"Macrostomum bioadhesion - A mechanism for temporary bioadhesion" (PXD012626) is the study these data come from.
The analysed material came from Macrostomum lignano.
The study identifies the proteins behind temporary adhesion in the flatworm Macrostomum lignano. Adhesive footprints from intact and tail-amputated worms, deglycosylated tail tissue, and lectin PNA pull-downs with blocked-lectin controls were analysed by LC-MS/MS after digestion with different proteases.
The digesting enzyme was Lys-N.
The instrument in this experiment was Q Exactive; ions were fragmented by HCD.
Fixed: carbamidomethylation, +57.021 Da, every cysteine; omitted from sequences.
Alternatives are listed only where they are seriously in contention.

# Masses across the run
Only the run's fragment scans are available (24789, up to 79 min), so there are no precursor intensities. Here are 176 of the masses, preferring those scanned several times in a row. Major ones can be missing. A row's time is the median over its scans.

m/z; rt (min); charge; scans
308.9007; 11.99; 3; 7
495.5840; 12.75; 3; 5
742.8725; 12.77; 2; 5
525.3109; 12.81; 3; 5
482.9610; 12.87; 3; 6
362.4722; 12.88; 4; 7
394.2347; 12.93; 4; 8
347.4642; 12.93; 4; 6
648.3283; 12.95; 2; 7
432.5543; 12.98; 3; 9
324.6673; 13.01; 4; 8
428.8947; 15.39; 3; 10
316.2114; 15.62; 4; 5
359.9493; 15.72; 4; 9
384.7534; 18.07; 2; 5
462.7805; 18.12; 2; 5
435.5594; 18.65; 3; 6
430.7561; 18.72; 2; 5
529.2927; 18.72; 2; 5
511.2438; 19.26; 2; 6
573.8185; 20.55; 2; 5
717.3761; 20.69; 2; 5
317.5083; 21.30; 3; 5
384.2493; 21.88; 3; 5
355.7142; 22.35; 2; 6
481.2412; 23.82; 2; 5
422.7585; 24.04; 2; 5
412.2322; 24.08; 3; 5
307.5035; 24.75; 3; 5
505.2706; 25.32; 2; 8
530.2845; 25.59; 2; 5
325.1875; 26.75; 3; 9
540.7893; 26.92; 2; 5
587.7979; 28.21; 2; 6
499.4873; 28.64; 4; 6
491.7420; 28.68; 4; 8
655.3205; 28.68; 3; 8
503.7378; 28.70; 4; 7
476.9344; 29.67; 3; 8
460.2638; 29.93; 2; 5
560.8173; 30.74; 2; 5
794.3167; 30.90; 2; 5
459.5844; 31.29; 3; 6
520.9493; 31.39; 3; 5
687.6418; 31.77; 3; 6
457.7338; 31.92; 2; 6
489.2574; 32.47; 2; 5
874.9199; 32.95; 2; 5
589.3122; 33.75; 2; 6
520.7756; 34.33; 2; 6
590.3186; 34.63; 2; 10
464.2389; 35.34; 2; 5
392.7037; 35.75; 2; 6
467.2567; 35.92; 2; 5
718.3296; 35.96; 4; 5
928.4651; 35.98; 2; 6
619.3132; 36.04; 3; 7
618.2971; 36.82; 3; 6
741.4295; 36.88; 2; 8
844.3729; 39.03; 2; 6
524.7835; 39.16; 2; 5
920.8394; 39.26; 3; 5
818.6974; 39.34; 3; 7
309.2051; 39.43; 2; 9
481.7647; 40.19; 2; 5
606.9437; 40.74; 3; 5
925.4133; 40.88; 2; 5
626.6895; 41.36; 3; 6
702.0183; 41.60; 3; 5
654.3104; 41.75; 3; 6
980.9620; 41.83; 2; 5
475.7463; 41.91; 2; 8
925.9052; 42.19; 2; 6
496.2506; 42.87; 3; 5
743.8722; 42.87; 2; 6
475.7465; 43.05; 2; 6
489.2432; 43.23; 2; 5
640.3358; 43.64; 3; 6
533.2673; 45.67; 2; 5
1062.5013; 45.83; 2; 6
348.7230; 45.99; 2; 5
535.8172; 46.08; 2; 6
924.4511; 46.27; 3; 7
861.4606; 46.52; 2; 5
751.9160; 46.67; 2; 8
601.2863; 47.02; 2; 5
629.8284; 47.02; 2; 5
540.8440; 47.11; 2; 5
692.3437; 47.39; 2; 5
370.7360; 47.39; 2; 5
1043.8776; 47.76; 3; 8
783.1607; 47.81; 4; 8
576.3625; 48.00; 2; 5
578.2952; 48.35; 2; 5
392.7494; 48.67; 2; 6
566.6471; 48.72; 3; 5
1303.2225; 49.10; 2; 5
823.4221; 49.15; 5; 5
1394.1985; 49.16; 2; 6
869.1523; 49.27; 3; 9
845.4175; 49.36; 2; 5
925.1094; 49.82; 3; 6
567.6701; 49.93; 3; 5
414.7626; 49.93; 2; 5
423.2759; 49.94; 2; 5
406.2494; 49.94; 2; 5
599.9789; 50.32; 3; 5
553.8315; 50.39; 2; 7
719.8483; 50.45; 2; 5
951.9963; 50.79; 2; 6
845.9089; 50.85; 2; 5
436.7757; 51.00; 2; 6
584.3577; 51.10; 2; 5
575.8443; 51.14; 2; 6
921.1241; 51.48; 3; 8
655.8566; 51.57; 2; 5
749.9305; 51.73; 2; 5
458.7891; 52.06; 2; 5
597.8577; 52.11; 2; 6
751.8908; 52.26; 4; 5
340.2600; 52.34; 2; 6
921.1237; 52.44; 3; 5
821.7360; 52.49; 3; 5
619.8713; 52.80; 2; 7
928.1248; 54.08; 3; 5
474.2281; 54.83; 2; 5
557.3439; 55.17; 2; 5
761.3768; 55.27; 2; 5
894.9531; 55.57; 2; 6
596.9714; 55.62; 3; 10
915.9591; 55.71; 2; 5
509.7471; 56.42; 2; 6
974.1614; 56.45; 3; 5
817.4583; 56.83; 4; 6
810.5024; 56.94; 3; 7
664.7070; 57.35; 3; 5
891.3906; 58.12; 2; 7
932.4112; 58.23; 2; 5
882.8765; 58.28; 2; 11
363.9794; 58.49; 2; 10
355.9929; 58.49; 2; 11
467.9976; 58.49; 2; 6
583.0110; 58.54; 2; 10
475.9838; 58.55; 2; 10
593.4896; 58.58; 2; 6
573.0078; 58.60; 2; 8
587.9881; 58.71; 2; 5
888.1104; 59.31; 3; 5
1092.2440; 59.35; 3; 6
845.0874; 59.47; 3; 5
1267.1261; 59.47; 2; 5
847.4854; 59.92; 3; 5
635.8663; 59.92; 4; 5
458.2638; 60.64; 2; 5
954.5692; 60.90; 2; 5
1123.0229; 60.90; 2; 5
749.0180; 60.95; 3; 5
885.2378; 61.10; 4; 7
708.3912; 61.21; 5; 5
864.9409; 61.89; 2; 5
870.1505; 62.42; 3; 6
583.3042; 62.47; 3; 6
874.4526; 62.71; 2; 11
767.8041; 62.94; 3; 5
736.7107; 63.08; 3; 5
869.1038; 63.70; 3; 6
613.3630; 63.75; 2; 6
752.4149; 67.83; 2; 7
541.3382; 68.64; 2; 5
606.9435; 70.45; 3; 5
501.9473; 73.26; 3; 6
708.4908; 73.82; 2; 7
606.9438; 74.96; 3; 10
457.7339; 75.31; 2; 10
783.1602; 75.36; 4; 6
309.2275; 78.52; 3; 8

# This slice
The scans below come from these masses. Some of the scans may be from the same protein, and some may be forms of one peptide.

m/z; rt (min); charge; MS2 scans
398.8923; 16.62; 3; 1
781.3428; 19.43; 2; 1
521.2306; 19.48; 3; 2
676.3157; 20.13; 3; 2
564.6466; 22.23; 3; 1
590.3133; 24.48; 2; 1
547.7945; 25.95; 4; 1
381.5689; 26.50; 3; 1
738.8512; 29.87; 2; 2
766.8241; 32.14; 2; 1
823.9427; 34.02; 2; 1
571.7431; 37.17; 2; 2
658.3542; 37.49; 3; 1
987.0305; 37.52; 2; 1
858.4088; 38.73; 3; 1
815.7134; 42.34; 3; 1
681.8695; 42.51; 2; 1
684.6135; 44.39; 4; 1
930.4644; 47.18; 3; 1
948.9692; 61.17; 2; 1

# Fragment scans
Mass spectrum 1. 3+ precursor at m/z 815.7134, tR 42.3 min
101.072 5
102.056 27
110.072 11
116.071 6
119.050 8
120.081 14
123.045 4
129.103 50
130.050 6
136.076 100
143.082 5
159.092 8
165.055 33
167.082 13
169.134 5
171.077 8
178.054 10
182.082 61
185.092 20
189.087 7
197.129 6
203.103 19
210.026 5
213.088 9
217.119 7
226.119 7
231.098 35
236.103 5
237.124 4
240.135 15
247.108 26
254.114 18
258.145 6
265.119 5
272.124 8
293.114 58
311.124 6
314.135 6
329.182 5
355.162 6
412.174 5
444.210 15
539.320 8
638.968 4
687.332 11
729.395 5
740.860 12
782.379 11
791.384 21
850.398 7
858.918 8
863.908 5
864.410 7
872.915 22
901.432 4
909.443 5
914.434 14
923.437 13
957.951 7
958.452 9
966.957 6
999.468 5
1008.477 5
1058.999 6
Peak identities: [(182.082, "y1 +Y"), (311.124, "y2 +E"), (412.174, "y3 +T"), (258.145, "b2 +KE"), (329.182, "b3 +A"), (444.210, "b4 +D"), (687.332, "b7 +GSV"), (850.398, "b8 +Y"), (740.860, "b13++"), (791.384, "b14++ +T"), (872.915, "b15++ +Y"), (923.437, "b16++ +T"), (966.957, "b17++ +S"), (293.114, "y2-H2O"), (240.135, "b2-H2O"), (782.379, "b14-H2O++"), (863.908, "b15-H2O++"), (864.410, "b15-NH3++"), (914.434, "b16-H2O++"), (957.951, "b17-H2O++"), (1008.477, "b18-H2O++"), (1058.999, "b19-H2O++"), (171.077, "TS-H2O internal"), (185.092, "TT-H2O internal"), (189.087, "TS internal"), (203.103, "TT internal"), (213.088, "ET-H2O internal"), (231.098, "ET internal"), (237.124, "TY-CO internal"), (247.108, "TY-H2O internal"), (265.119, "TY internal"), (102.056, "imm. E"), (136.076, "imm. Y"), (958.452, "b17-H2O++ isotope")]
Rank 1: KEADGSVYITRMETYTSTTEY, 99%
From: VWFA domain-containing protein (BOX15_Mlig028212g1, A0A267GD50)

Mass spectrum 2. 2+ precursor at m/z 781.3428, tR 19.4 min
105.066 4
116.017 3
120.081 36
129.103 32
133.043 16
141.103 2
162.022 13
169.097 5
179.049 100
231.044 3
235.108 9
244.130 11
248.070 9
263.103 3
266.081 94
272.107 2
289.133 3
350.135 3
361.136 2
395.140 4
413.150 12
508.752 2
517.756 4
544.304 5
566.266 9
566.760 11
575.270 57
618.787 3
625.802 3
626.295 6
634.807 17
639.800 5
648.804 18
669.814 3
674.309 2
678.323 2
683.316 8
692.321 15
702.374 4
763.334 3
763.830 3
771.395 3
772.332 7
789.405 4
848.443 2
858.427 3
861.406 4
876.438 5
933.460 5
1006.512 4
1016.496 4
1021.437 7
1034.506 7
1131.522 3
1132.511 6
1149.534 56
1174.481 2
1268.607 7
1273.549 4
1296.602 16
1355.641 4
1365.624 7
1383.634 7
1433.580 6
Peak identities: [(179.049, "y1 +C"), (266.081, "y2 +S"), (413.150, "y3 +F"), (1174.481, "y11"), (1273.549, "y12 +V"), (1433.580, "y13 +C"), (289.133, "b2 +KC"), (544.304, "b4 +VR"), (702.374, "b6 +AS"), (789.405, "b7 +S"), (876.438, "b8 +S"), (933.460, "b9 +G"), (1034.506, "b10 +T"), (517.756, "b10++"), (1149.534, "b11 +D"), (575.270, "b11++"), (1296.602, "b12 +F"), (648.804, "b12++"), (1383.634, "b13 +S"), (692.321, "b13++"), (248.070, "y2-H2O"), (395.140, "y3-H2O"), (272.107, "b2-NH3"), (771.395, "b7-H2O"), (858.427, "b8-H2O"), (1016.496, "b10-H2O"), (508.752, "b10-H2O++"), (1131.522, "b11-H2O"), (1132.511, "b11-NH3"), (566.266, "b11-H2O++"), (566.760, "b11-NH3++"), (639.800, "b12-H2O++"), (1365.624, "b13-H2O"), (683.316, "b13-H2O++"), (848.443, "a8"), (1006.512, "a10"), (1268.607, "a12"), (1355.641, "a13"), (772.332, "parent-H2O++"), (235.108, "FS internal"), (263.103, "DF internal"), (350.135, "DFS internal"), (361.136, "SGTD internal"), (120.081, "imm. F"), (133.043, "imm. C(cam)")]
Rank 1: KCVRASSSGTDFSC, 99%
From: VWFA domain-containing protein (BOX15_Mlig028212g1, A0A267GD50)

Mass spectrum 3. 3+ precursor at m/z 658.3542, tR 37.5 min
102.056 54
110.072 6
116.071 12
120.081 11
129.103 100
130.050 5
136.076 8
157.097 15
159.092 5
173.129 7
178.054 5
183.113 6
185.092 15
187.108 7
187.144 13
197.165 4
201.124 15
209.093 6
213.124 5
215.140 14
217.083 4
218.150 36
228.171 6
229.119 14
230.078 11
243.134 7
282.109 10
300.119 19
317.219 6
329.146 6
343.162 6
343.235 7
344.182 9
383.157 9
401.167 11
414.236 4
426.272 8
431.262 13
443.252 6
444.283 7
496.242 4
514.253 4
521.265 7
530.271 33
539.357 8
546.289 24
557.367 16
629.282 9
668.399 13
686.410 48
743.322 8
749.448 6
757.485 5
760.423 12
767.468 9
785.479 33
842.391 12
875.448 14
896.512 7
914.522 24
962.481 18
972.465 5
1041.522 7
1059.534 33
Peak identities: [(218.150, "y2 +KA"), (317.219, "y3 +V"), (431.262, "y4 +N"), (546.289, "y5 +D"), (760.423, "y7 +TI"), (875.448, "y8 +D"), (962.481, "y9 +S"), (1059.534, "y10 +P"), (530.271, "y10++"), (343.235, "b3 +KTI"), (444.283, "b4 +T"), (557.367, "b5 +L"), (686.410, "b6 +E"), (785.479, "b7 +V"), (914.522, "b8 +E"), (201.124, "y2-NH3"), (414.236, "y4-NH3"), (1041.522, "y10-H2O"), (521.265, "y10-H2O++"), (213.124, "b2-NH3"), (426.272, "b4-H2O"), (539.357, "b5-H2O"), (668.399, "b6-H2O"), (767.468, "b7-H2O"), (896.512, "b8-H2O"), (757.485, "a7"), (157.097, "PS-CO internal"), (185.092, "PS internal"), (187.144, "TI-CO internal"), (215.140, "TI internal"), (217.083, "DT internal"), (228.171, "VK internal"), (229.119, "EV internal"), (230.078, "DN internal"), (243.134, "LE internal"), (282.109, "PSD-H2O internal"), (300.119, "PSD internal"), (329.146, "DNV internal"), (343.162, "IDN internal"), (344.182, "TLE internal"), (401.167, "PSDT internal"), (443.252, "TLEV internal"), (514.253, "PSDTI internal"), (629.282, "PSDTID internal"), (102.056, "imm. E")]
Rank 1: KTITLEVEPSDTIDNVKA, 99%
From: Ubiquitin-like domain-containing protein (BOX15_Mlig001135g1, A0A267GWY9)

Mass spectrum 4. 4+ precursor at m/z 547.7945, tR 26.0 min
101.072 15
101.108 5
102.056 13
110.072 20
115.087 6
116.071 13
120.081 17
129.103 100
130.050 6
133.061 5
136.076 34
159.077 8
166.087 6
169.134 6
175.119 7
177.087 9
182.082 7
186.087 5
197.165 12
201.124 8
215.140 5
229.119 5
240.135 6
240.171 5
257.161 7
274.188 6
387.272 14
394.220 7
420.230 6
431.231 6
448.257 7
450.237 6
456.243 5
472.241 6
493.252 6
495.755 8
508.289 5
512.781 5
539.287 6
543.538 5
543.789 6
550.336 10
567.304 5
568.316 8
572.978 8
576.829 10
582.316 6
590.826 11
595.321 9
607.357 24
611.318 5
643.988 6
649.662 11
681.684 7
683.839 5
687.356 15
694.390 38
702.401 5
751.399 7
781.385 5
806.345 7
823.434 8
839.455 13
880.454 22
Peak identities: [(274.188, "y2 +RV"), (387.272, "y3 +I"), (550.336, "y4 +Y"), (607.357, "y5 +G"), (694.390, "y6 +S"), (823.434, "y7 +E"), (880.454, "y8 +G"), (751.399, "y13++"), (572.978, "y15+++ +SK"), (611.318, "y16+++ +D"), (649.662, "y17+++ +D"), (472.241, "b4"), (590.826, "b10++"), (394.220, "b10+++"), (257.161, "y2-NH3"), (495.755, "y9-H2O++"), (582.316, "b10-NH3++"), (101.108, "a1"), (543.538, "parent-NH3++++"), (186.087, "QG internal"), (201.124, "LD-CO internal"), (229.119, "LD internal"), (101.072, "imm. Q"), (102.056, "imm. E"), (110.072, "imm. H"), (136.076, "imm. Y"), (543.789, "parent-NH3++++ isotope")]
Rank 1: KLDDSKLRSHQGESGYIRV, 99%
From: Serine/arginine-rich splicing factor 1 (A0A1I8GP49)

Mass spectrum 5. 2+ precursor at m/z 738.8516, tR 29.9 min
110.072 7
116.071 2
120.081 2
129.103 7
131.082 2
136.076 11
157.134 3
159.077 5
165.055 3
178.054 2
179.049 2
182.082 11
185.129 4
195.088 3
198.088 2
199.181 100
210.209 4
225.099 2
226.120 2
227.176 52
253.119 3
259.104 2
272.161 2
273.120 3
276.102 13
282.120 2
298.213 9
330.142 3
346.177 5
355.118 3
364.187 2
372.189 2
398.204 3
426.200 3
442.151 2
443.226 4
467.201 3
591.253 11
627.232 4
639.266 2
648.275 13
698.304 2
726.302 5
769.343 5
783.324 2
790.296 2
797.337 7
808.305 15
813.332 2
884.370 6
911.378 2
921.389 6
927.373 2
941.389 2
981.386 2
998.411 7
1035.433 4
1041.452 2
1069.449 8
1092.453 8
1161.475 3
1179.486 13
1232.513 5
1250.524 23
Peak identities: [(182.082, "y1 +Y"), (253.119, "y2 +A"), (591.253, "y6"), (648.275, "y7 +G"), (808.305, "y8 +C"), (921.389, "y9 +L"), (1035.433, "y10 +N"), (1092.453, "y11 +G"), (1179.486, "y12 +S"), (1250.524, "y13 +A"), (227.176, "b2 +II"), (298.213, "b3 +A"), (790.296, "y8-H2O"), (1161.475, "y12-H2O"), (1232.513, "y13-H2O"), (199.181, "a2"), (131.082, "AS-CO internal"), (157.134, "IA-CO internal"), (159.077, "AS internal"), (185.129, "IA internal"), (195.088, "GH internal"), (225.099, "HS internal"), (259.104, "SGN internal"), (272.161, "IAS internal"), (273.120, "SGGA internal"), (282.120, "GHS internal"), (330.142, "ASGN internal"), (355.118, "CGH internal"), (372.189, "SGNL internal"), (442.151, "CGHS internal"), (110.072, "imm. H"), (136.076, "imm. Y")]
Rank 1: IIASGNLCGHSGGAY, 99%
From: VWFA domain-containing protein (BOX15_Mlig028212g1, A0A267GD50)

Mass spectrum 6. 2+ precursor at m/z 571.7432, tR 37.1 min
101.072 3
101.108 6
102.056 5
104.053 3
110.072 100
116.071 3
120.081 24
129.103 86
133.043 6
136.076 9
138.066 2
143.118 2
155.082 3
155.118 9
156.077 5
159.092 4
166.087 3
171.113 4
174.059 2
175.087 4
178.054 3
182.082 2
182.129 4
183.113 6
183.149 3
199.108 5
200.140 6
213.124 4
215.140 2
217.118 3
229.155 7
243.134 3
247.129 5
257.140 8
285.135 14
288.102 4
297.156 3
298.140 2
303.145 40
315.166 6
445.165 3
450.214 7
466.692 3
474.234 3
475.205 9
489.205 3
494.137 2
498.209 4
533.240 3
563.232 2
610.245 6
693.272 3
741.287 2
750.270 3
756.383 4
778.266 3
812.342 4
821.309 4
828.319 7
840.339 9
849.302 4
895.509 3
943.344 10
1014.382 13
Peak identities: [(166.087, "y1 +F"), (303.145, "y2 +H"), (450.214, "y3 +F"), (610.245, "y4 +C"), (741.287, "y5 +M"), (828.319, "y6 +S"), (943.344, "y7 +D"), (1014.382, "y8 +A"), (200.140, "b2 +KA"), (315.166, "b3 +D"), (533.240, "b5 +SM"), (693.272, "b6 +C"), (840.339, "b7 +F"), (489.205, "b8++ +H"), (285.135, "y2-H2O"), (182.129, "b2-H2O"), (183.113, "b2-NH3"), (297.156, "b3-H2O"), (298.140, "b3-NH3"), (101.108, "a1"), (812.342, "a7"), (563.232, "parent-NH3++"), (445.165, "CFH internal"), (494.137, "DSMC internal"), (104.053, "imm. M"), (110.072, "imm. H"), (120.081, "imm. F"), (133.043, "imm. C(cam)")]
Rank 1: KADSMCFHF, 99%
From: VWFA domain-containing protein (BOX15_Mlig028212g1, A0A267GD50)

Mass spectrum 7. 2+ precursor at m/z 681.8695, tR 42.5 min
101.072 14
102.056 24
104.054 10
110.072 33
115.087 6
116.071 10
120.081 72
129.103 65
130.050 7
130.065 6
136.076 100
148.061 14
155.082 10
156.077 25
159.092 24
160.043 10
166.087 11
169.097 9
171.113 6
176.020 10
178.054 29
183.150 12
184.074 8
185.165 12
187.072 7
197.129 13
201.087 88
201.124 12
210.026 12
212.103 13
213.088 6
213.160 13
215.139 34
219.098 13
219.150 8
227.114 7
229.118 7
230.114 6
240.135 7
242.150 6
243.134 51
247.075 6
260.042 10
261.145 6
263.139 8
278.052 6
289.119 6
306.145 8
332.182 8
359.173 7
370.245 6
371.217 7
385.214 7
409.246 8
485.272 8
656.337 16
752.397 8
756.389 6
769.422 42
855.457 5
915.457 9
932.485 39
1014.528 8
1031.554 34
Peak identities: [(219.098, "y2 +EA"), (332.182, "y3 +L"), (370.245, "b3 +KQL"), (485.272, "b4 +D"), (656.337, "b6 +GN"), (769.422, "b7 +L"), (385.214, "b7++"), (932.485, "b8 +Y"), (1031.554, "b9 +V"), (201.087, "y2-H2O"), (240.135, "b2-NH3"), (752.397, "b7-NH3"), (915.457, "b8-NH3"), (1014.528, "b9-NH3"), (101.072, "imm. Q"), (102.056, "imm. E"), (136.076, "imm. Y")]
Rank 1: KQLDGNLYVLEA, 99%
From: Glucosidase II subunit alpha (BOX15_Mlig006154g1, A0A267EXN0)

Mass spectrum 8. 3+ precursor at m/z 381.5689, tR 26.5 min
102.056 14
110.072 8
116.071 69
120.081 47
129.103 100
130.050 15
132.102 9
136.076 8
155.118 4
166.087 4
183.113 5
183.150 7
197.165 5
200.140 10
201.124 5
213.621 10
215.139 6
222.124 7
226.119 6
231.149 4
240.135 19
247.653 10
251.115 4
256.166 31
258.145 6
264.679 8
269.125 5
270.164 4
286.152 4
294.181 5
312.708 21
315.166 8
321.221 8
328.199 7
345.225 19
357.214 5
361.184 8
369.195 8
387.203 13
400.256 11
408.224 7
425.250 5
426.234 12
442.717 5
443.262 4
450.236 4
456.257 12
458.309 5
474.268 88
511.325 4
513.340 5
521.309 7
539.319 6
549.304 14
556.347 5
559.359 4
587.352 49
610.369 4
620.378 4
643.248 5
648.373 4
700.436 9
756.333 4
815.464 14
Peak identities: [(132.102, "y1 +L"), (345.225, "y3 +RG"), (474.268, "y4 +E"), (587.352, "y5 +L"), (294.181, "y5++"), (700.436, "y6 +I"), (815.464, "y7 +D"), (200.140, "b2 +KA"), (443.262, "b4 +KD"), (556.347, "b5 +I"), (328.199, "y3-NH3"), (456.257, "y4-H2O"), (183.113, "b2-NH3"), (425.250, "b4-H2O"), (426.234, "b4-NH3"), (213.621, "b4-NH3++"), (539.319, "b5-NH3"), (270.164, "b5-NH3++"), (315.166, "AKD internal"), (357.214, "KDI internal"), (102.056, "imm. E")]
Rank 1: KAKDILERGL, 99%
From: 60S ribosomal protein L11 (A0A1I8HJC5)

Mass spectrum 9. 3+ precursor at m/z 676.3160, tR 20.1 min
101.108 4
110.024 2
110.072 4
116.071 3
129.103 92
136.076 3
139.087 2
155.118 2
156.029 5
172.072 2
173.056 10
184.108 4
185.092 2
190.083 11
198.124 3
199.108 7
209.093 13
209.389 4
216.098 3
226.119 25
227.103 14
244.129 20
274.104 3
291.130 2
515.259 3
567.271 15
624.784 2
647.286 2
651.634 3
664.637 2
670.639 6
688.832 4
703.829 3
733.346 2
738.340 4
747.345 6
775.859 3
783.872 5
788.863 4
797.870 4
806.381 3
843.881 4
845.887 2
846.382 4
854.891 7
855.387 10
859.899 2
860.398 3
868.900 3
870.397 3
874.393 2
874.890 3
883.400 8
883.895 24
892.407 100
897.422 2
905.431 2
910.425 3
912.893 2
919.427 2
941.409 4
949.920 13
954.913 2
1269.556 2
Peak identities: [(190.083, "y2 +NG"), (291.130, "y3 +T"), (1269.556, "y11"), (843.881, "y15++"), (892.407, "y16++ +P"), (949.920, "y17++ +D"), (244.129, "b2 +KD"), (688.832, "b12++"), (868.900, "b15++ +CLS"), (919.427, "b16++ +T"), (172.072, "y2-H2O"), (173.056, "y2-NH3"), (274.104, "y3-NH3"), (883.400, "y16-H2O++"), (883.895, "y16-NH3++"), (941.409, "y17-NH3++"), (226.119, "b2-H2O"), (227.103, "b2-NH3"), (859.899, "b15-H2O++"), (860.398, "b15-NH3++"), (910.425, "b16-H2O++"), (101.108, "a1"), (670.639, "parent-NH3+++"), (185.092, "PS internal"), (216.098, "TN internal"), (515.259, "PSSSR internal"), (136.076, "imm. Y")]
Rank 1: KDPSSSRPYRSDCLSTNG, 90%
From: VWFA domain-containing protein (BOX15_Mlig028212g1, A0A267GD50)

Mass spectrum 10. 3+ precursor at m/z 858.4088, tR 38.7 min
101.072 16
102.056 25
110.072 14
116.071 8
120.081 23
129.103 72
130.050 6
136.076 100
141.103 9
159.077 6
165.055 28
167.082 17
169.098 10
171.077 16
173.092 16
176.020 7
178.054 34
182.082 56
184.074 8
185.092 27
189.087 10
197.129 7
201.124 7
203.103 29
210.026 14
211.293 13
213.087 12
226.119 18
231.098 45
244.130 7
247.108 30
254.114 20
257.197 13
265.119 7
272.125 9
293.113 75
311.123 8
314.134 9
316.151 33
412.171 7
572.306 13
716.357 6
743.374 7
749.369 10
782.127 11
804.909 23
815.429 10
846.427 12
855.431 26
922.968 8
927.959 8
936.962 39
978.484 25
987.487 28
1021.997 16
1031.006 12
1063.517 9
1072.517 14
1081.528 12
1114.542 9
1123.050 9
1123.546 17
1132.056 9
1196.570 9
Relative to scan 1, the neutral mass is about 128.09 Da heavier. The peaks in common include that scan's y1, y2 and y3. Shifted by that mass, divided by the ion's charge: that scan's b4 to 572.306 (b5 here), b7 to 815.429 (b8 here), b8 to 978.484 (b9 here), b13++ to 804.909 (b14++ here), b14++ to 855.431 (b15++ here).
Peak identities: [(182.082, "y1 +Y"), (311.123, "y2 +E"), (412.171, "y3 +T"), (257.197, "b2 +KK"), (129.103, "b2++"), (572.306, "b5 +EAD"), (716.357, "b7 +GS"), (815.429, "b8 +V"), (978.484, "b9 +Y"), (804.909, "b14++"), (855.431, "b15++ +T"), (936.962, "b16++ +Y"), (987.487, "b17++ +T"), (1031.006, "b18++ +S"), (1081.528, "b19++ +T"), (1132.056, "b20++ +T"), (1196.570, "b21++ +E"), (293.113, "y2-H2O"), (846.427, "b15-H2O++"), (927.959, "b16-H2O++"), (1021.997, "b18-H2O++"), (1072.517, "b19-H2O++"), (1123.050, "b20-H2O++"), (1123.546, "b20-NH3++"), (171.077, "TS-H2O internal"), (185.092, "TT-H2O internal"), (189.087, "TS internal"), (203.103, "TT internal"), (213.087, "ET-H2O internal"), (226.119, "GSV-H2O internal"), (231.098, "ET internal"), (244.130, "GSV internal"), (247.108, "TY-H2O internal"), (265.119, "TY internal"), (102.056, "imm. E"), (136.076, "imm. Y")]
Rank 1: KKEADGSVYITRMETYTSTTEY, 99%
From: VWFA domain-containing protein (BOX15_Mlig028212g1, A0A267GD50)

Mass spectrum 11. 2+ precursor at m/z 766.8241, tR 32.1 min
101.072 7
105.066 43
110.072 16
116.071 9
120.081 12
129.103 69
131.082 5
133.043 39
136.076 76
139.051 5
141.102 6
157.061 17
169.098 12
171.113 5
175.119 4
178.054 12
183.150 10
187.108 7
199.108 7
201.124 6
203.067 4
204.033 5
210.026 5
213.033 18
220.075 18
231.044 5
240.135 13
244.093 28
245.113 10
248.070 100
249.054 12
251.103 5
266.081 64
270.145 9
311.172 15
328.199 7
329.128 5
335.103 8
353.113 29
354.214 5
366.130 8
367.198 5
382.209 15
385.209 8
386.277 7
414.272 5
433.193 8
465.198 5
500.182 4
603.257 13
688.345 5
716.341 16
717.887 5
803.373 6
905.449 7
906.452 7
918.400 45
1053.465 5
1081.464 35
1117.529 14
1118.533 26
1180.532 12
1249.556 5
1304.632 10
Peak identities: [(266.081, "y2 +CS"), (353.113, "y3 +S"), (328.199, "b3 +KAQ"), (603.257, "b5 +CD"), (716.341, "b6 +I"), (803.373, "b7 +S"), (918.400, "b8 +D"), (1081.464, "b9 +Y"), (1180.532, "b10 +V"), (248.070, "y2-H2O"), (335.103, "y3-H2O"), (311.172, "b3-NH3"), (1249.556, "b11-H2O"), (688.345, "a6"), (1053.465, "a9"), (169.098, "VS-H2O internal"), (187.108, "VS internal"), (201.124, "IS internal"), (203.067, "SD internal"), (366.130, "SDY internal"), (465.198, "SDYV internal"), (101.072, "imm. Q"), (133.043, "imm. C(cam)"), (136.076, "imm. Y")]
Rank 1: KAQCDISDYVSCS, 99%
From: vitamin-K-epoxide reductase (warfarin-sensitive) (A0A1I8J4K6)

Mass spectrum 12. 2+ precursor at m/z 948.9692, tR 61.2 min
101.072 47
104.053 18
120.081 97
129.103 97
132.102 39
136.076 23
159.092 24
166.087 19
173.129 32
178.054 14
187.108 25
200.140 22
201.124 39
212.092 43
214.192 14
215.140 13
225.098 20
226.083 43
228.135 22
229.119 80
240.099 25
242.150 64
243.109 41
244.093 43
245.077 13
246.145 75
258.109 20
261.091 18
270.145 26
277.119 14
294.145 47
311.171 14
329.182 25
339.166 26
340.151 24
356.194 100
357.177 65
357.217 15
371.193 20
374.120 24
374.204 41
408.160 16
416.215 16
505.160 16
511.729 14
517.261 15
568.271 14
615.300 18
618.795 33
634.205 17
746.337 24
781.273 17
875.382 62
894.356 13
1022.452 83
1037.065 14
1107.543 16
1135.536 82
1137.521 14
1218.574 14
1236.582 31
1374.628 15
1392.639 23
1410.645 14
Peak identities: [(132.102, "y1 +L"), (246.145, "y2 +N"), (374.204, "y3 +Q"), (357.217, "b3 +KID"), (615.300, "b5 +EE"), (746.337, "b6 +M"), (875.382, "b7 +E"), (1022.452, "b8 +F"), (511.729, "b8++"), (1135.536, "b9 +L"), (568.271, "b9++"), (1236.582, "b10 +T"), (618.795, "b10++"), (1410.645, "b12 +SS"), (228.135, "y2-H2O"), (229.119, "y2-NH3"), (356.194, "y3-H2O"), (357.177, "y3-NH3"), (1218.574, "b10-H2O"), (1392.639, "b12-H2O"), (214.192, "a2"), (1107.543, "a9"), (173.129, "SL-CO internal"), (201.124, "SL internal"), (215.140, "LT internal"), (242.150, "LQ internal"), (243.109, "QN internal"), (245.077, "DE internal"), (261.091, "EM internal"), (277.119, "EF internal"), (311.171, "SLQ-H2O internal"), (329.182, "SLQ internal"), (374.120, "DEE internal"), (408.160, "MEF internal"), (416.215, "SSLQ internal"), (505.160, "DEEM internal"), (101.072, "imm. Q"), (104.053, "imm. M"), (120.081, "imm. F")]
Rank 1: KIDEEMEFLTSSLQNL, 99%
From: Prefoldin subunit 5 (BOX15_Mlig032548g1, A0A267FW93)

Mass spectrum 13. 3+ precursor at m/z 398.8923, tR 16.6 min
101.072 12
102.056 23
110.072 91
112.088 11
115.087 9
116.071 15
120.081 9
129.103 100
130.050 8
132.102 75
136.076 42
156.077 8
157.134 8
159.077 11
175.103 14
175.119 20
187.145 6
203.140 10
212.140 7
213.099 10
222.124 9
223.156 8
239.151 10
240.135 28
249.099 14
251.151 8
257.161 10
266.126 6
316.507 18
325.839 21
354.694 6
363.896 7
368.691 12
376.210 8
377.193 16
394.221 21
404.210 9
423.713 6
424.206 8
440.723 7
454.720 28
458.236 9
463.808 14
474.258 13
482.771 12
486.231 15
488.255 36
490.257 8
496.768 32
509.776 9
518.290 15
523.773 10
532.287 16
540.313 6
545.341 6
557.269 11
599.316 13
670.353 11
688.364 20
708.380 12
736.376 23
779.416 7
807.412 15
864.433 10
Peak identities: [(132.102, "y1 +I"), (203.140, "y2 +A"), (688.364, "y6"), (257.161, "b2 +KQ"), (394.221, "b3 +H"), (496.768, "b8++"), (532.287, "b9++ +A"), (599.316, "y5-H2O"), (670.353, "y6-H2O"), (239.151, "b2-H2O"), (240.135, "b2-NH3"), (376.210, "b3-H2O"), (377.193, "b3-NH3"), (488.255, "b8-NH3++"), (523.773, "b9-NH3++"), (486.231, "AREE internal"), (101.072, "imm. Q"), (102.056, "imm. E"), (110.072, "imm. H"), (112.088, "imm. R-NH3")]
Rank 1: KQHIAREEAI, 99%
From: 60S ribosomal protein L11 (A0A1I8HJC5)

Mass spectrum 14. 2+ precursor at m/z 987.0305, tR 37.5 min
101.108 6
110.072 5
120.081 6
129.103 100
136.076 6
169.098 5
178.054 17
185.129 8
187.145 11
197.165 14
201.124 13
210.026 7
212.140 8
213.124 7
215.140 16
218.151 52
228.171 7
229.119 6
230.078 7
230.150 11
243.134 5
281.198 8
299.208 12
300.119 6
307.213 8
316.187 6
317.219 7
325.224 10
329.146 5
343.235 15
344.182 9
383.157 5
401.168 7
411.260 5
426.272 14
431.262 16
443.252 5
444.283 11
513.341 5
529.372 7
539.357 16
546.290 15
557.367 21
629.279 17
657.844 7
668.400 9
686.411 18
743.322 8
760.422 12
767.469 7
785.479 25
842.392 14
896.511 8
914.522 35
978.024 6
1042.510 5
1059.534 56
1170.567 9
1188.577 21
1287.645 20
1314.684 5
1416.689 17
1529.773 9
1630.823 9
Same neutral mass as scan 3, at another charge and at about the same time. The peaks in common include that scan's b7, b8, y2, y3, y4, y5, y7 and y10.
Peak identities: [(218.151, "y2 +KA"), (317.219, "y3 +V"), (431.262, "y4 +N"), (546.290, "y5 +D"), (760.422, "y7 +TI"), (1059.534, "y10 +PSD"), (1188.577, "y11 +E"), (1287.645, "y12 +V"), (1416.689, "y13 +E"), (1529.773, "y14 +L"), (1630.823, "y15 +T"), (230.150, "b2 +KT"), (343.235, "b3 +I"), (444.283, "b4 +T"), (557.367, "b5 +L"), (686.411, "b6 +E"), (785.479, "b7 +V"), (914.522, "b8 +E"), (1314.684, "b12"), (657.844, "b12++"), (201.124, "y2-NH3"), (299.208, "y3-H2O"), (1042.510, "y10-NH3"), (1170.567, "y11-H2O"), (212.140, "b2-H2O"), (213.124, "b2-NH3"), (325.224, "b3-H2O"), (426.272, "b4-H2O"), (539.357, "b5-H2O"), (668.400, "b6-H2O"), (767.469, "b7-H2O"), (896.511, "b8-H2O"), (101.108, "a1"), (529.372, "a5"), (978.024, "parent-H2O++"), (187.145, "TI-CO internal"), (215.140, "TI internal"), (228.171, "VK internal"), (229.119, "EV internal"), (230.078, "DN internal"), (243.134, "LE internal"), (300.119, "PSD internal"), (316.187, "TIT internal"), (329.146, "DNV internal"), (344.182, "TLE internal"), (401.168, "PSDT internal"), (443.252, "TLEV internal"), (629.279, "PSDTID internal")]
Rank 1: KTITLEVEPSDTIDNVKA, 99%
From: Ubiquitin-like domain-containing protein (BOX15_Mlig001135g1, A0A267GWY9)

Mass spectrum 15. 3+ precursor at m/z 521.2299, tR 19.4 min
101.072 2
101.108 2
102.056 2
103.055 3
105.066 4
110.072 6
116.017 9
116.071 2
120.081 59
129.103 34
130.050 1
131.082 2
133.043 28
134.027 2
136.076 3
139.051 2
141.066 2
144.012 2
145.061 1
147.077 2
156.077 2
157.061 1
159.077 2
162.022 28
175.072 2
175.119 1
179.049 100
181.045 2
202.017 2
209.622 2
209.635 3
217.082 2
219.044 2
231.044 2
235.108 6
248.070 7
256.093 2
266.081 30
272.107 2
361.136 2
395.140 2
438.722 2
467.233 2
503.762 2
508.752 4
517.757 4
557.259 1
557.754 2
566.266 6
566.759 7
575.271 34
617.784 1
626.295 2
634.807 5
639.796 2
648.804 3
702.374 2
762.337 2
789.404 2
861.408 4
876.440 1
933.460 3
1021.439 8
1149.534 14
Same neutral mass as scan 2, in a different charge state and at about the same time. The peaks in common include scan 2's b8, b9, b10++, b11, b11++, b12++, y1 and y2.
Peak identities: [(179.049, "y1 +C"), (266.081, "y2 +S"), (702.374, "b6"), (789.404, "b7 +S"), (876.440, "b8 +S"), (438.722, "b8++"), (933.460, "b9 +G"), (467.233, "b9++"), (517.757, "b10++ +T"), (1149.534, "b11 +D"), (575.271, "b11++"), (648.804, "b12++ +F"), (248.070, "y2-H2O"), (395.140, "y3-H2O"), (272.107, "b2-NH3"), (508.752, "b10-H2O++"), (566.266, "b11-H2O++"), (566.759, "b11-NH3++"), (639.796, "b12-H2O++"), (101.108, "a1"), (131.082, "AS-CO internal"), (141.066, "AS-H2O internal"), (145.061, "SG internal"), (147.077, "SS-CO internal"), (157.061, "SS-H2O internal"), (159.077, "AS internal"), (175.072, "SS internal"), (217.082, "TD internal"), (235.108, "FS internal"), (361.136, "SGTD internal"), (120.081, "imm. F"), (133.043, "imm. C(cam)")]
Rank 1: KCVRASSSGTDFSC, 99%
From: VWFA domain-containing protein (BOX15_Mlig028212g1, A0A267GD50)

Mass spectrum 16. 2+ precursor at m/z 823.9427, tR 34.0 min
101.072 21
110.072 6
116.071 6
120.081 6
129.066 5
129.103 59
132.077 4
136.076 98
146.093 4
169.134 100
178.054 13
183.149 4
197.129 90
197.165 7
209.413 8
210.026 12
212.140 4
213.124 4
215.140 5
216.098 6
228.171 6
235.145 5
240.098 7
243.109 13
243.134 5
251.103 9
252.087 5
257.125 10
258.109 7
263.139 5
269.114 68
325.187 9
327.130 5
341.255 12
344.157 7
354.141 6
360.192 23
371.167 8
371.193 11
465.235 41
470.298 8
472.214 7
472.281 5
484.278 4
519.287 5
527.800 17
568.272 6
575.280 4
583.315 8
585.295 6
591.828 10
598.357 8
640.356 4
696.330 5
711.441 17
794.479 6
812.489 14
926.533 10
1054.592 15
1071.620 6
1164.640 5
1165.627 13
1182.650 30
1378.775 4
Peak identities: [(269.114, "y2 +YS"), (465.235, "y4 +PV"), (228.171, "b2 +KV"), (341.255, "b3 +L"), (470.298, "b4 +E"), (598.357, "b5 +Q"), (711.441, "b6 +L"), (812.489, "b7 +T"), (926.533, "b8 +N"), (1054.592, "b9 +Q"), (527.800, "b9++"), (1182.650, "b10 +Q"), (591.828, "b10++"), (640.356, "b11++ +P"), (1378.775, "b12 +V"), (251.103, "y2-H2O"), (575.280, "y5-H2O"), (794.479, "b7-H2O"), (519.287, "b9-NH3++"), (1164.640, "b10-H2O"), (1165.627, "b10-NH3"), (583.315, "b10-NH3++"), (169.134, "PV-CO internal"), (197.129, "PV internal"), (215.140, "LT internal"), (216.098, "TN internal"), (235.145, "VY-CO internal"), (240.098, "EQ-H2O internal"), (243.109, "NQ internal"), (243.134, "LE internal"), (257.125, "QQ internal"), (258.109, "EQ internal"), (263.139, "VY internal"), (325.187, "QPV internal"), (344.157, "TNQ internal"), (360.192, "PVY internal"), (371.167, "NQQ internal"), (371.193, "LEQ internal"), (472.214, "TNQQ internal"), (484.278, "LEQL internal"), (101.072, "imm. Q"), (136.076, "imm. Y")]
Rank 1: KVLEQLTNQQPVYS, 99%
From: 60S ribosomal protein L11 (A0A1I8HJC5)

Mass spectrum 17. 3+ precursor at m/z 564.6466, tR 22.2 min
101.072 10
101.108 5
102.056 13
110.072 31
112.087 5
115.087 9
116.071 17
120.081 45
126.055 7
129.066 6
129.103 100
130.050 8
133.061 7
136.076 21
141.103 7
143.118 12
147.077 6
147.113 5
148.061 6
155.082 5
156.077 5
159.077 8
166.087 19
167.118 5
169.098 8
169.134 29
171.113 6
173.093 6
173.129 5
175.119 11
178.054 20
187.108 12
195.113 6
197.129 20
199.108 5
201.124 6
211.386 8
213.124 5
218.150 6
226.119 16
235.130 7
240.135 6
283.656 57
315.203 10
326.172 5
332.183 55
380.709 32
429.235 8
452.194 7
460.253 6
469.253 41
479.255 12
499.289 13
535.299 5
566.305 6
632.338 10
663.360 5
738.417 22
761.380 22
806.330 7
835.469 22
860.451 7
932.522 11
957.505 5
Peak identities: [(147.113, "y1 +K"), (218.150, "y2 +A"), (315.203, "y3 +P"), (499.289, "y5 +PS"), (738.417, "y8 +PAA"), (835.469, "y9 +P"), (932.522, "y10 +P"), (469.253, "b4"), (235.130, "b4++"), (566.305, "b5 +P"), (283.656, "b5++"), (663.360, "b6 +P"), (332.183, "b6++"), (380.709, "b7++ +P"), (429.235, "b8++ +P"), (129.103, "y1-H2O"), (201.124, "y2-NH3"), (240.135, "PAA internal"), (460.253, "PPPPA internal"), (101.072, "imm. Q"), (101.108, "imm. K"), (112.087, "imm. R-NH3")]
Rank 1: SRPQPPPPPPAAPSPAK, 99%
From: Uncharacterized protein (BOX15_Mlig015883g1, A0A267GGT4)

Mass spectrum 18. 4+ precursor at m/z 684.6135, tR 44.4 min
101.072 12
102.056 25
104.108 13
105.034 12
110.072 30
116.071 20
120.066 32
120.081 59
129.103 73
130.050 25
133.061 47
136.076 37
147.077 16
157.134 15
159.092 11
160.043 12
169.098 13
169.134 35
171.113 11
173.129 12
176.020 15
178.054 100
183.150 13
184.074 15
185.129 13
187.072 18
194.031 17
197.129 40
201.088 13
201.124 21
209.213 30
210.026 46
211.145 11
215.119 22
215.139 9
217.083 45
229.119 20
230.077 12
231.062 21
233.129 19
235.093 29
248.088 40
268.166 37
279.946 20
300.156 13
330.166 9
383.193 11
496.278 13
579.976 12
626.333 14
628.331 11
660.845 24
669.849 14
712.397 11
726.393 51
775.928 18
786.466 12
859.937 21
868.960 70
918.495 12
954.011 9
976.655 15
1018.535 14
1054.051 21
Peak identities: [(133.061, "y1 +N"), (248.088, "y2 +D"), (628.331, "y6"), (626.333, "b11++"), (669.849, "b12++ +S"), (726.393, "b13++ +L"), (775.928, "b14++ +V"), (868.960, "b16++ +AD"), (918.495, "b17++ +V"), (954.011, "b18++ +A"), (1018.535, "b19++ +E"), (1054.051, "b20++ +A"), (230.077, "y2-H2O"), (231.062, "y2-NH3"), (660.845, "b12-H2O++"), (268.166, "APV internal"), (300.156, "VAE internal"), (496.278, "PVAID internal"), (102.056, "imm. E"), (120.081, "imm. F")]
Rank 1: KRPRFEPAPGDSLVADVAEAPVAIDN selected as M+1, 90%
From: Glucosidase II subunit alpha (BOX15_Mlig006154g1, A0A267EXN0)

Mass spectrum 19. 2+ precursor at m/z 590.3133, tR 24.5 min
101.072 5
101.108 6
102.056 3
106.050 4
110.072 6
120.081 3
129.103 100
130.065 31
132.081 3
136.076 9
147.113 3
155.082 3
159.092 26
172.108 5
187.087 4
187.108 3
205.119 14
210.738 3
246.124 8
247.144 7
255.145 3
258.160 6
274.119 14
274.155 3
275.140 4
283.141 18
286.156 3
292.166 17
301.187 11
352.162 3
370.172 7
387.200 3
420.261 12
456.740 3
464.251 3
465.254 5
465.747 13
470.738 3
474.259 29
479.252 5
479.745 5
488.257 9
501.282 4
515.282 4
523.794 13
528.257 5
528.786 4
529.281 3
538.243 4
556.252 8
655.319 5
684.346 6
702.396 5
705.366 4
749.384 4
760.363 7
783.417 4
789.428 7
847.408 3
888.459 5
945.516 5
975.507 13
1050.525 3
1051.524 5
Peak identities: [(106.050, "y1 +S"), (205.119, "y2 +V"), (760.363, "y7"), (888.459, "y8 +K"), (1051.524, "y9 +Y"), (292.166, "b2 +KY"), (420.261, "b3 +K"), (702.396, "b6 +PGQ"), (789.428, "b7 +S"), (975.507, "b8 +W"), (488.257, "b8++"), (187.108, "y2-H2O"), (274.155, "b2-H2O"), (275.140, "b2-NH3"), (479.252, "b8-H2O++"), (479.745, "b8-NH3++"), (528.786, "b9-H2O++"), (529.281, "b9-NH3++"), (101.108, "a1"), (283.141, "PGQ internal"), (370.172, "PGQS internal"), (556.252, "PGQSW internal"), (655.319, "PGQSWV internal"), (101.072, "imm. Q"), (136.076, "imm. Y"), (159.092, "imm. W")]
Rank 1: KYKPGQSWVS, 99%
From: VWFA domain-containing protein (BOX15_Mlig028212g1, A0A267GD50)
Looks chimeric with: KFRASDSKVGIDYPGK (3+), giving y1 147.113, y3 301.187, y4 464.251, b6 705.366, y7 749.384

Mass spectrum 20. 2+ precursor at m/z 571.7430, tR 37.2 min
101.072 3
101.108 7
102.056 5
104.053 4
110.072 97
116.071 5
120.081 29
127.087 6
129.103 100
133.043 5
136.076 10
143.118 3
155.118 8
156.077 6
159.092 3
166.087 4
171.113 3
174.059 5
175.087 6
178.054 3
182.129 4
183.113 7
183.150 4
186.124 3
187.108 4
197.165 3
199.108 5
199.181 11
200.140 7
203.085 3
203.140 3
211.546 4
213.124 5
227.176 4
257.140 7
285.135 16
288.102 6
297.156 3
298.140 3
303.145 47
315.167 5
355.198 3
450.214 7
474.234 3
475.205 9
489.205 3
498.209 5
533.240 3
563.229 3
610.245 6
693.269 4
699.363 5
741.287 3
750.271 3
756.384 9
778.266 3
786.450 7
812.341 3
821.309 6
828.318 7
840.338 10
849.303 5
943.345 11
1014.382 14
The same precursor as scan 6 and at about the same time. Recurring here: that scan's y1, y2, y3, y4, y5, y6, y7 and y8.
Peak identities: [(166.087, "y1 +F"), (303.145, "y2 +H"), (450.214, "y3 +F"), (610.245, "y4 +C"), (741.287, "y5 +M"), (828.318, "y6 +S"), (943.345, "y7 +D"), (1014.382, "y8 +A"), (200.140, "b2 +KA"), (315.167, "b3 +D"), (533.240, "b5 +SM"), (693.269, "b6 +C"), (840.338, "b7 +F"), (489.205, "b8++ +H"), (285.135, "y2-H2O"), (182.129, "b2-H2O"), (183.113, "b2-NH3"), (297.156, "b3-H2O"), (298.140, "b3-NH3"), (101.108, "a1"), (812.341, "a7"), (563.229, "parent-NH3++"), (104.053, "imm. M"), (110.072, "imm. H"), (120.081, "imm. F"), (133.043, "imm. C(cam)")]
Rank 1: KADSMCFHF, 99%
From: VWFA domain-containing protein (BOX15_Mlig028212g1, A0A267GD50)

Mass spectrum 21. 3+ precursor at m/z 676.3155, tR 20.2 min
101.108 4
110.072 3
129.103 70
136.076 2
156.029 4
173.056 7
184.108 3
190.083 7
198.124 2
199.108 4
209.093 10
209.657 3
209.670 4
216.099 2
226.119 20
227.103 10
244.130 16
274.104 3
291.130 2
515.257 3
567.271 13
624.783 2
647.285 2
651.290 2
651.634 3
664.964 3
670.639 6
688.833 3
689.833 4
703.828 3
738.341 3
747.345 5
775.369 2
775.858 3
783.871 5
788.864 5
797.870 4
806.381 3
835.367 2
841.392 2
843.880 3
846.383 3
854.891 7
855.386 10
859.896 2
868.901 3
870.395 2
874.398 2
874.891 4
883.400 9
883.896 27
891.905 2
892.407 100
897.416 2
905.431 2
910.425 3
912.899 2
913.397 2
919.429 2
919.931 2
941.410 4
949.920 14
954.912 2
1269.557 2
Same precursor as scan 9 and at about the same time. The peaks in common include that scan's b15++, b16++, y2, y3, y11, y15++, y16++ and y17++.
Peak identities: [(190.083, "y2 +NG"), (291.130, "y3 +T"), (1269.557, "y11"), (843.880, "y15++"), (892.407, "y16++ +P"), (949.920, "y17++ +D"), (244.130, "b2 +KD"), (688.833, "b12++"), (868.901, "b15++ +CLS"), (919.429, "b16++ +T"), (173.056, "y2-NH3"), (274.104, "y3-NH3"), (835.367, "y15-NH3++"), (883.400, "y16-H2O++"), (883.896, "y16-NH3++"), (941.410, "y17-NH3++"), (226.119, "b2-H2O"), (227.103, "b2-NH3"), (859.896, "b15-H2O++"), (910.425, "b16-H2O++"), (101.108, "a1"), (670.639, "parent-NH3+++"), (216.099, "TN internal"), (515.257, "PSSSR internal"), (136.076, "imm. Y"), (919.931, "b16++ isotope")]
Rank 1: KDPSSSRPYRSDCLSTNG, 90%
From: VWFA domain-containing protein (BOX15_Mlig028212g1, A0A267GD50)

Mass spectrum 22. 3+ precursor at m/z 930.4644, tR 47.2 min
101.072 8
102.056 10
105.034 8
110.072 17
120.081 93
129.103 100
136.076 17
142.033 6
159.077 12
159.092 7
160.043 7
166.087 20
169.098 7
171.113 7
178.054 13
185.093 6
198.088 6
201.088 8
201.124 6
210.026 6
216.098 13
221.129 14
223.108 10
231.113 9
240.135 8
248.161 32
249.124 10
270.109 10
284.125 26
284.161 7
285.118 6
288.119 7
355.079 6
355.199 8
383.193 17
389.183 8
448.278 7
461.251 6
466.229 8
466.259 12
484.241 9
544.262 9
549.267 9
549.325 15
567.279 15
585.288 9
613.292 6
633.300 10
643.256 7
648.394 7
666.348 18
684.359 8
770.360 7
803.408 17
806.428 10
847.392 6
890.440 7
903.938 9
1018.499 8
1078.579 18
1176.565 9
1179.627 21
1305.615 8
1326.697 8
Peak identities: -
Rank 1: unassigned

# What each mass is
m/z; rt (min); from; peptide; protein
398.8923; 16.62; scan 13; KQHIAREEAI; 60S ribosomal protein L11 (A0A1I8HJC5)
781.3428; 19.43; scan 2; KCVRASSSGTDFSC; VWFA domain-containing protein (A0A267GD50)
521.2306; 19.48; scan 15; KCVRASSSGTDFSC; VWFA domain-containing protein (A0A267GD50)
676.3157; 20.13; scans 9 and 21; KDPSSSRPYRSDCLSTNG; VWFA domain-containing protein (A0A267GD50)
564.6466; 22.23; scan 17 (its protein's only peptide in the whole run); SRPQPPPPPPAAPSPAK; Uncharacterized protein (A0A267GGT4) (rests on one peptide)
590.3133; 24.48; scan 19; KYKPGQSWVS; VWFA domain-containing protein (A0A267GD50)
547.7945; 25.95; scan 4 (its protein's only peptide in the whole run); KLDDSKLRSHQGESGYIRV; Serine/arginine-rich splicing factor 1 (A0A1I8GP49) (rests on one peptide)
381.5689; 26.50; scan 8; KAKDILERGL; 60S ribosomal protein L11 (A0A1I8HJC5)
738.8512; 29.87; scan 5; IIASGNLCGHSGGAY; VWFA domain-containing protein (A0A267GD50)
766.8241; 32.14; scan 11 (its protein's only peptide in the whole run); KAQCDISDYVSCS; vitamin-K-epoxide reductase (warfarin-sensitive) (A0A1I8J4K6) (rests on one peptide)
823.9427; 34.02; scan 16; KVLEQLTNQQPVYS; 60S ribosomal protein L11 (A0A1I8HJC5)
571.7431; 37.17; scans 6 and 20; KADSMCFHF; VWFA domain-containing protein (A0A267GD50)
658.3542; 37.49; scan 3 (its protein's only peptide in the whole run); KTITLEVEPSDTIDNVKA; Ubiquitin-like domain-containing protein (A0A267GWY9) (rests on one peptide)
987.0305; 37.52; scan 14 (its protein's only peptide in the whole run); KTITLEVEPSDTIDNVKA; Ubiquitin-like domain-containing protein (A0A267GWY9) (rests on one peptide)
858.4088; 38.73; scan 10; KKEADGSVYITRMETYTSTTEY; VWFA domain-containing protein (A0A267GD50)
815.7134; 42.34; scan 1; KEADGSVYITRMETYTSTTEY; VWFA domain-containing protein (A0A267GD50)
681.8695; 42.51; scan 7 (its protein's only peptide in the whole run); KQLDGNLYVLEA; Glucosidase II subunit alpha (A0A267EXN0) (rests on one peptide)
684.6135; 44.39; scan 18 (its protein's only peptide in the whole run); KRPRFEPAPGDSLVADVAEAPVAIDN selected as M+1; Glucosidase II subunit alpha (A0A267EXN0) (rests on one peptide)
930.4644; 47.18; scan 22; unknown; -
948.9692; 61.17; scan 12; KIDEEMEFLTSSLQNL; Prefoldin subunit 5 (A0A267FW93)

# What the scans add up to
- Scans 1, 2, 5, 6, 9, 10, 15, 19, 20 and 21: 7 peptides of VWFA domain-containing protein (BOX15_Mlig028212g1, A0A267GD50). These scans cover residues 1200-1214, 1603-1621, 1625-1656 and 1668-1689 of its 1691 residues.
- Scans 7 and 18: 2 peptides of Glucosidase II subunit alpha (BOX15_Mlig006154g1, A0A267EXN0). These scans cover residues 109-146 of its 929 residues.
- Scans 8, 13 and 16: 3 peptides of 60S ribosomal protein L11 (A0A1I8HJC5). These scans cover residues 39-52, 79-88 and 155-164 of its 351 residues.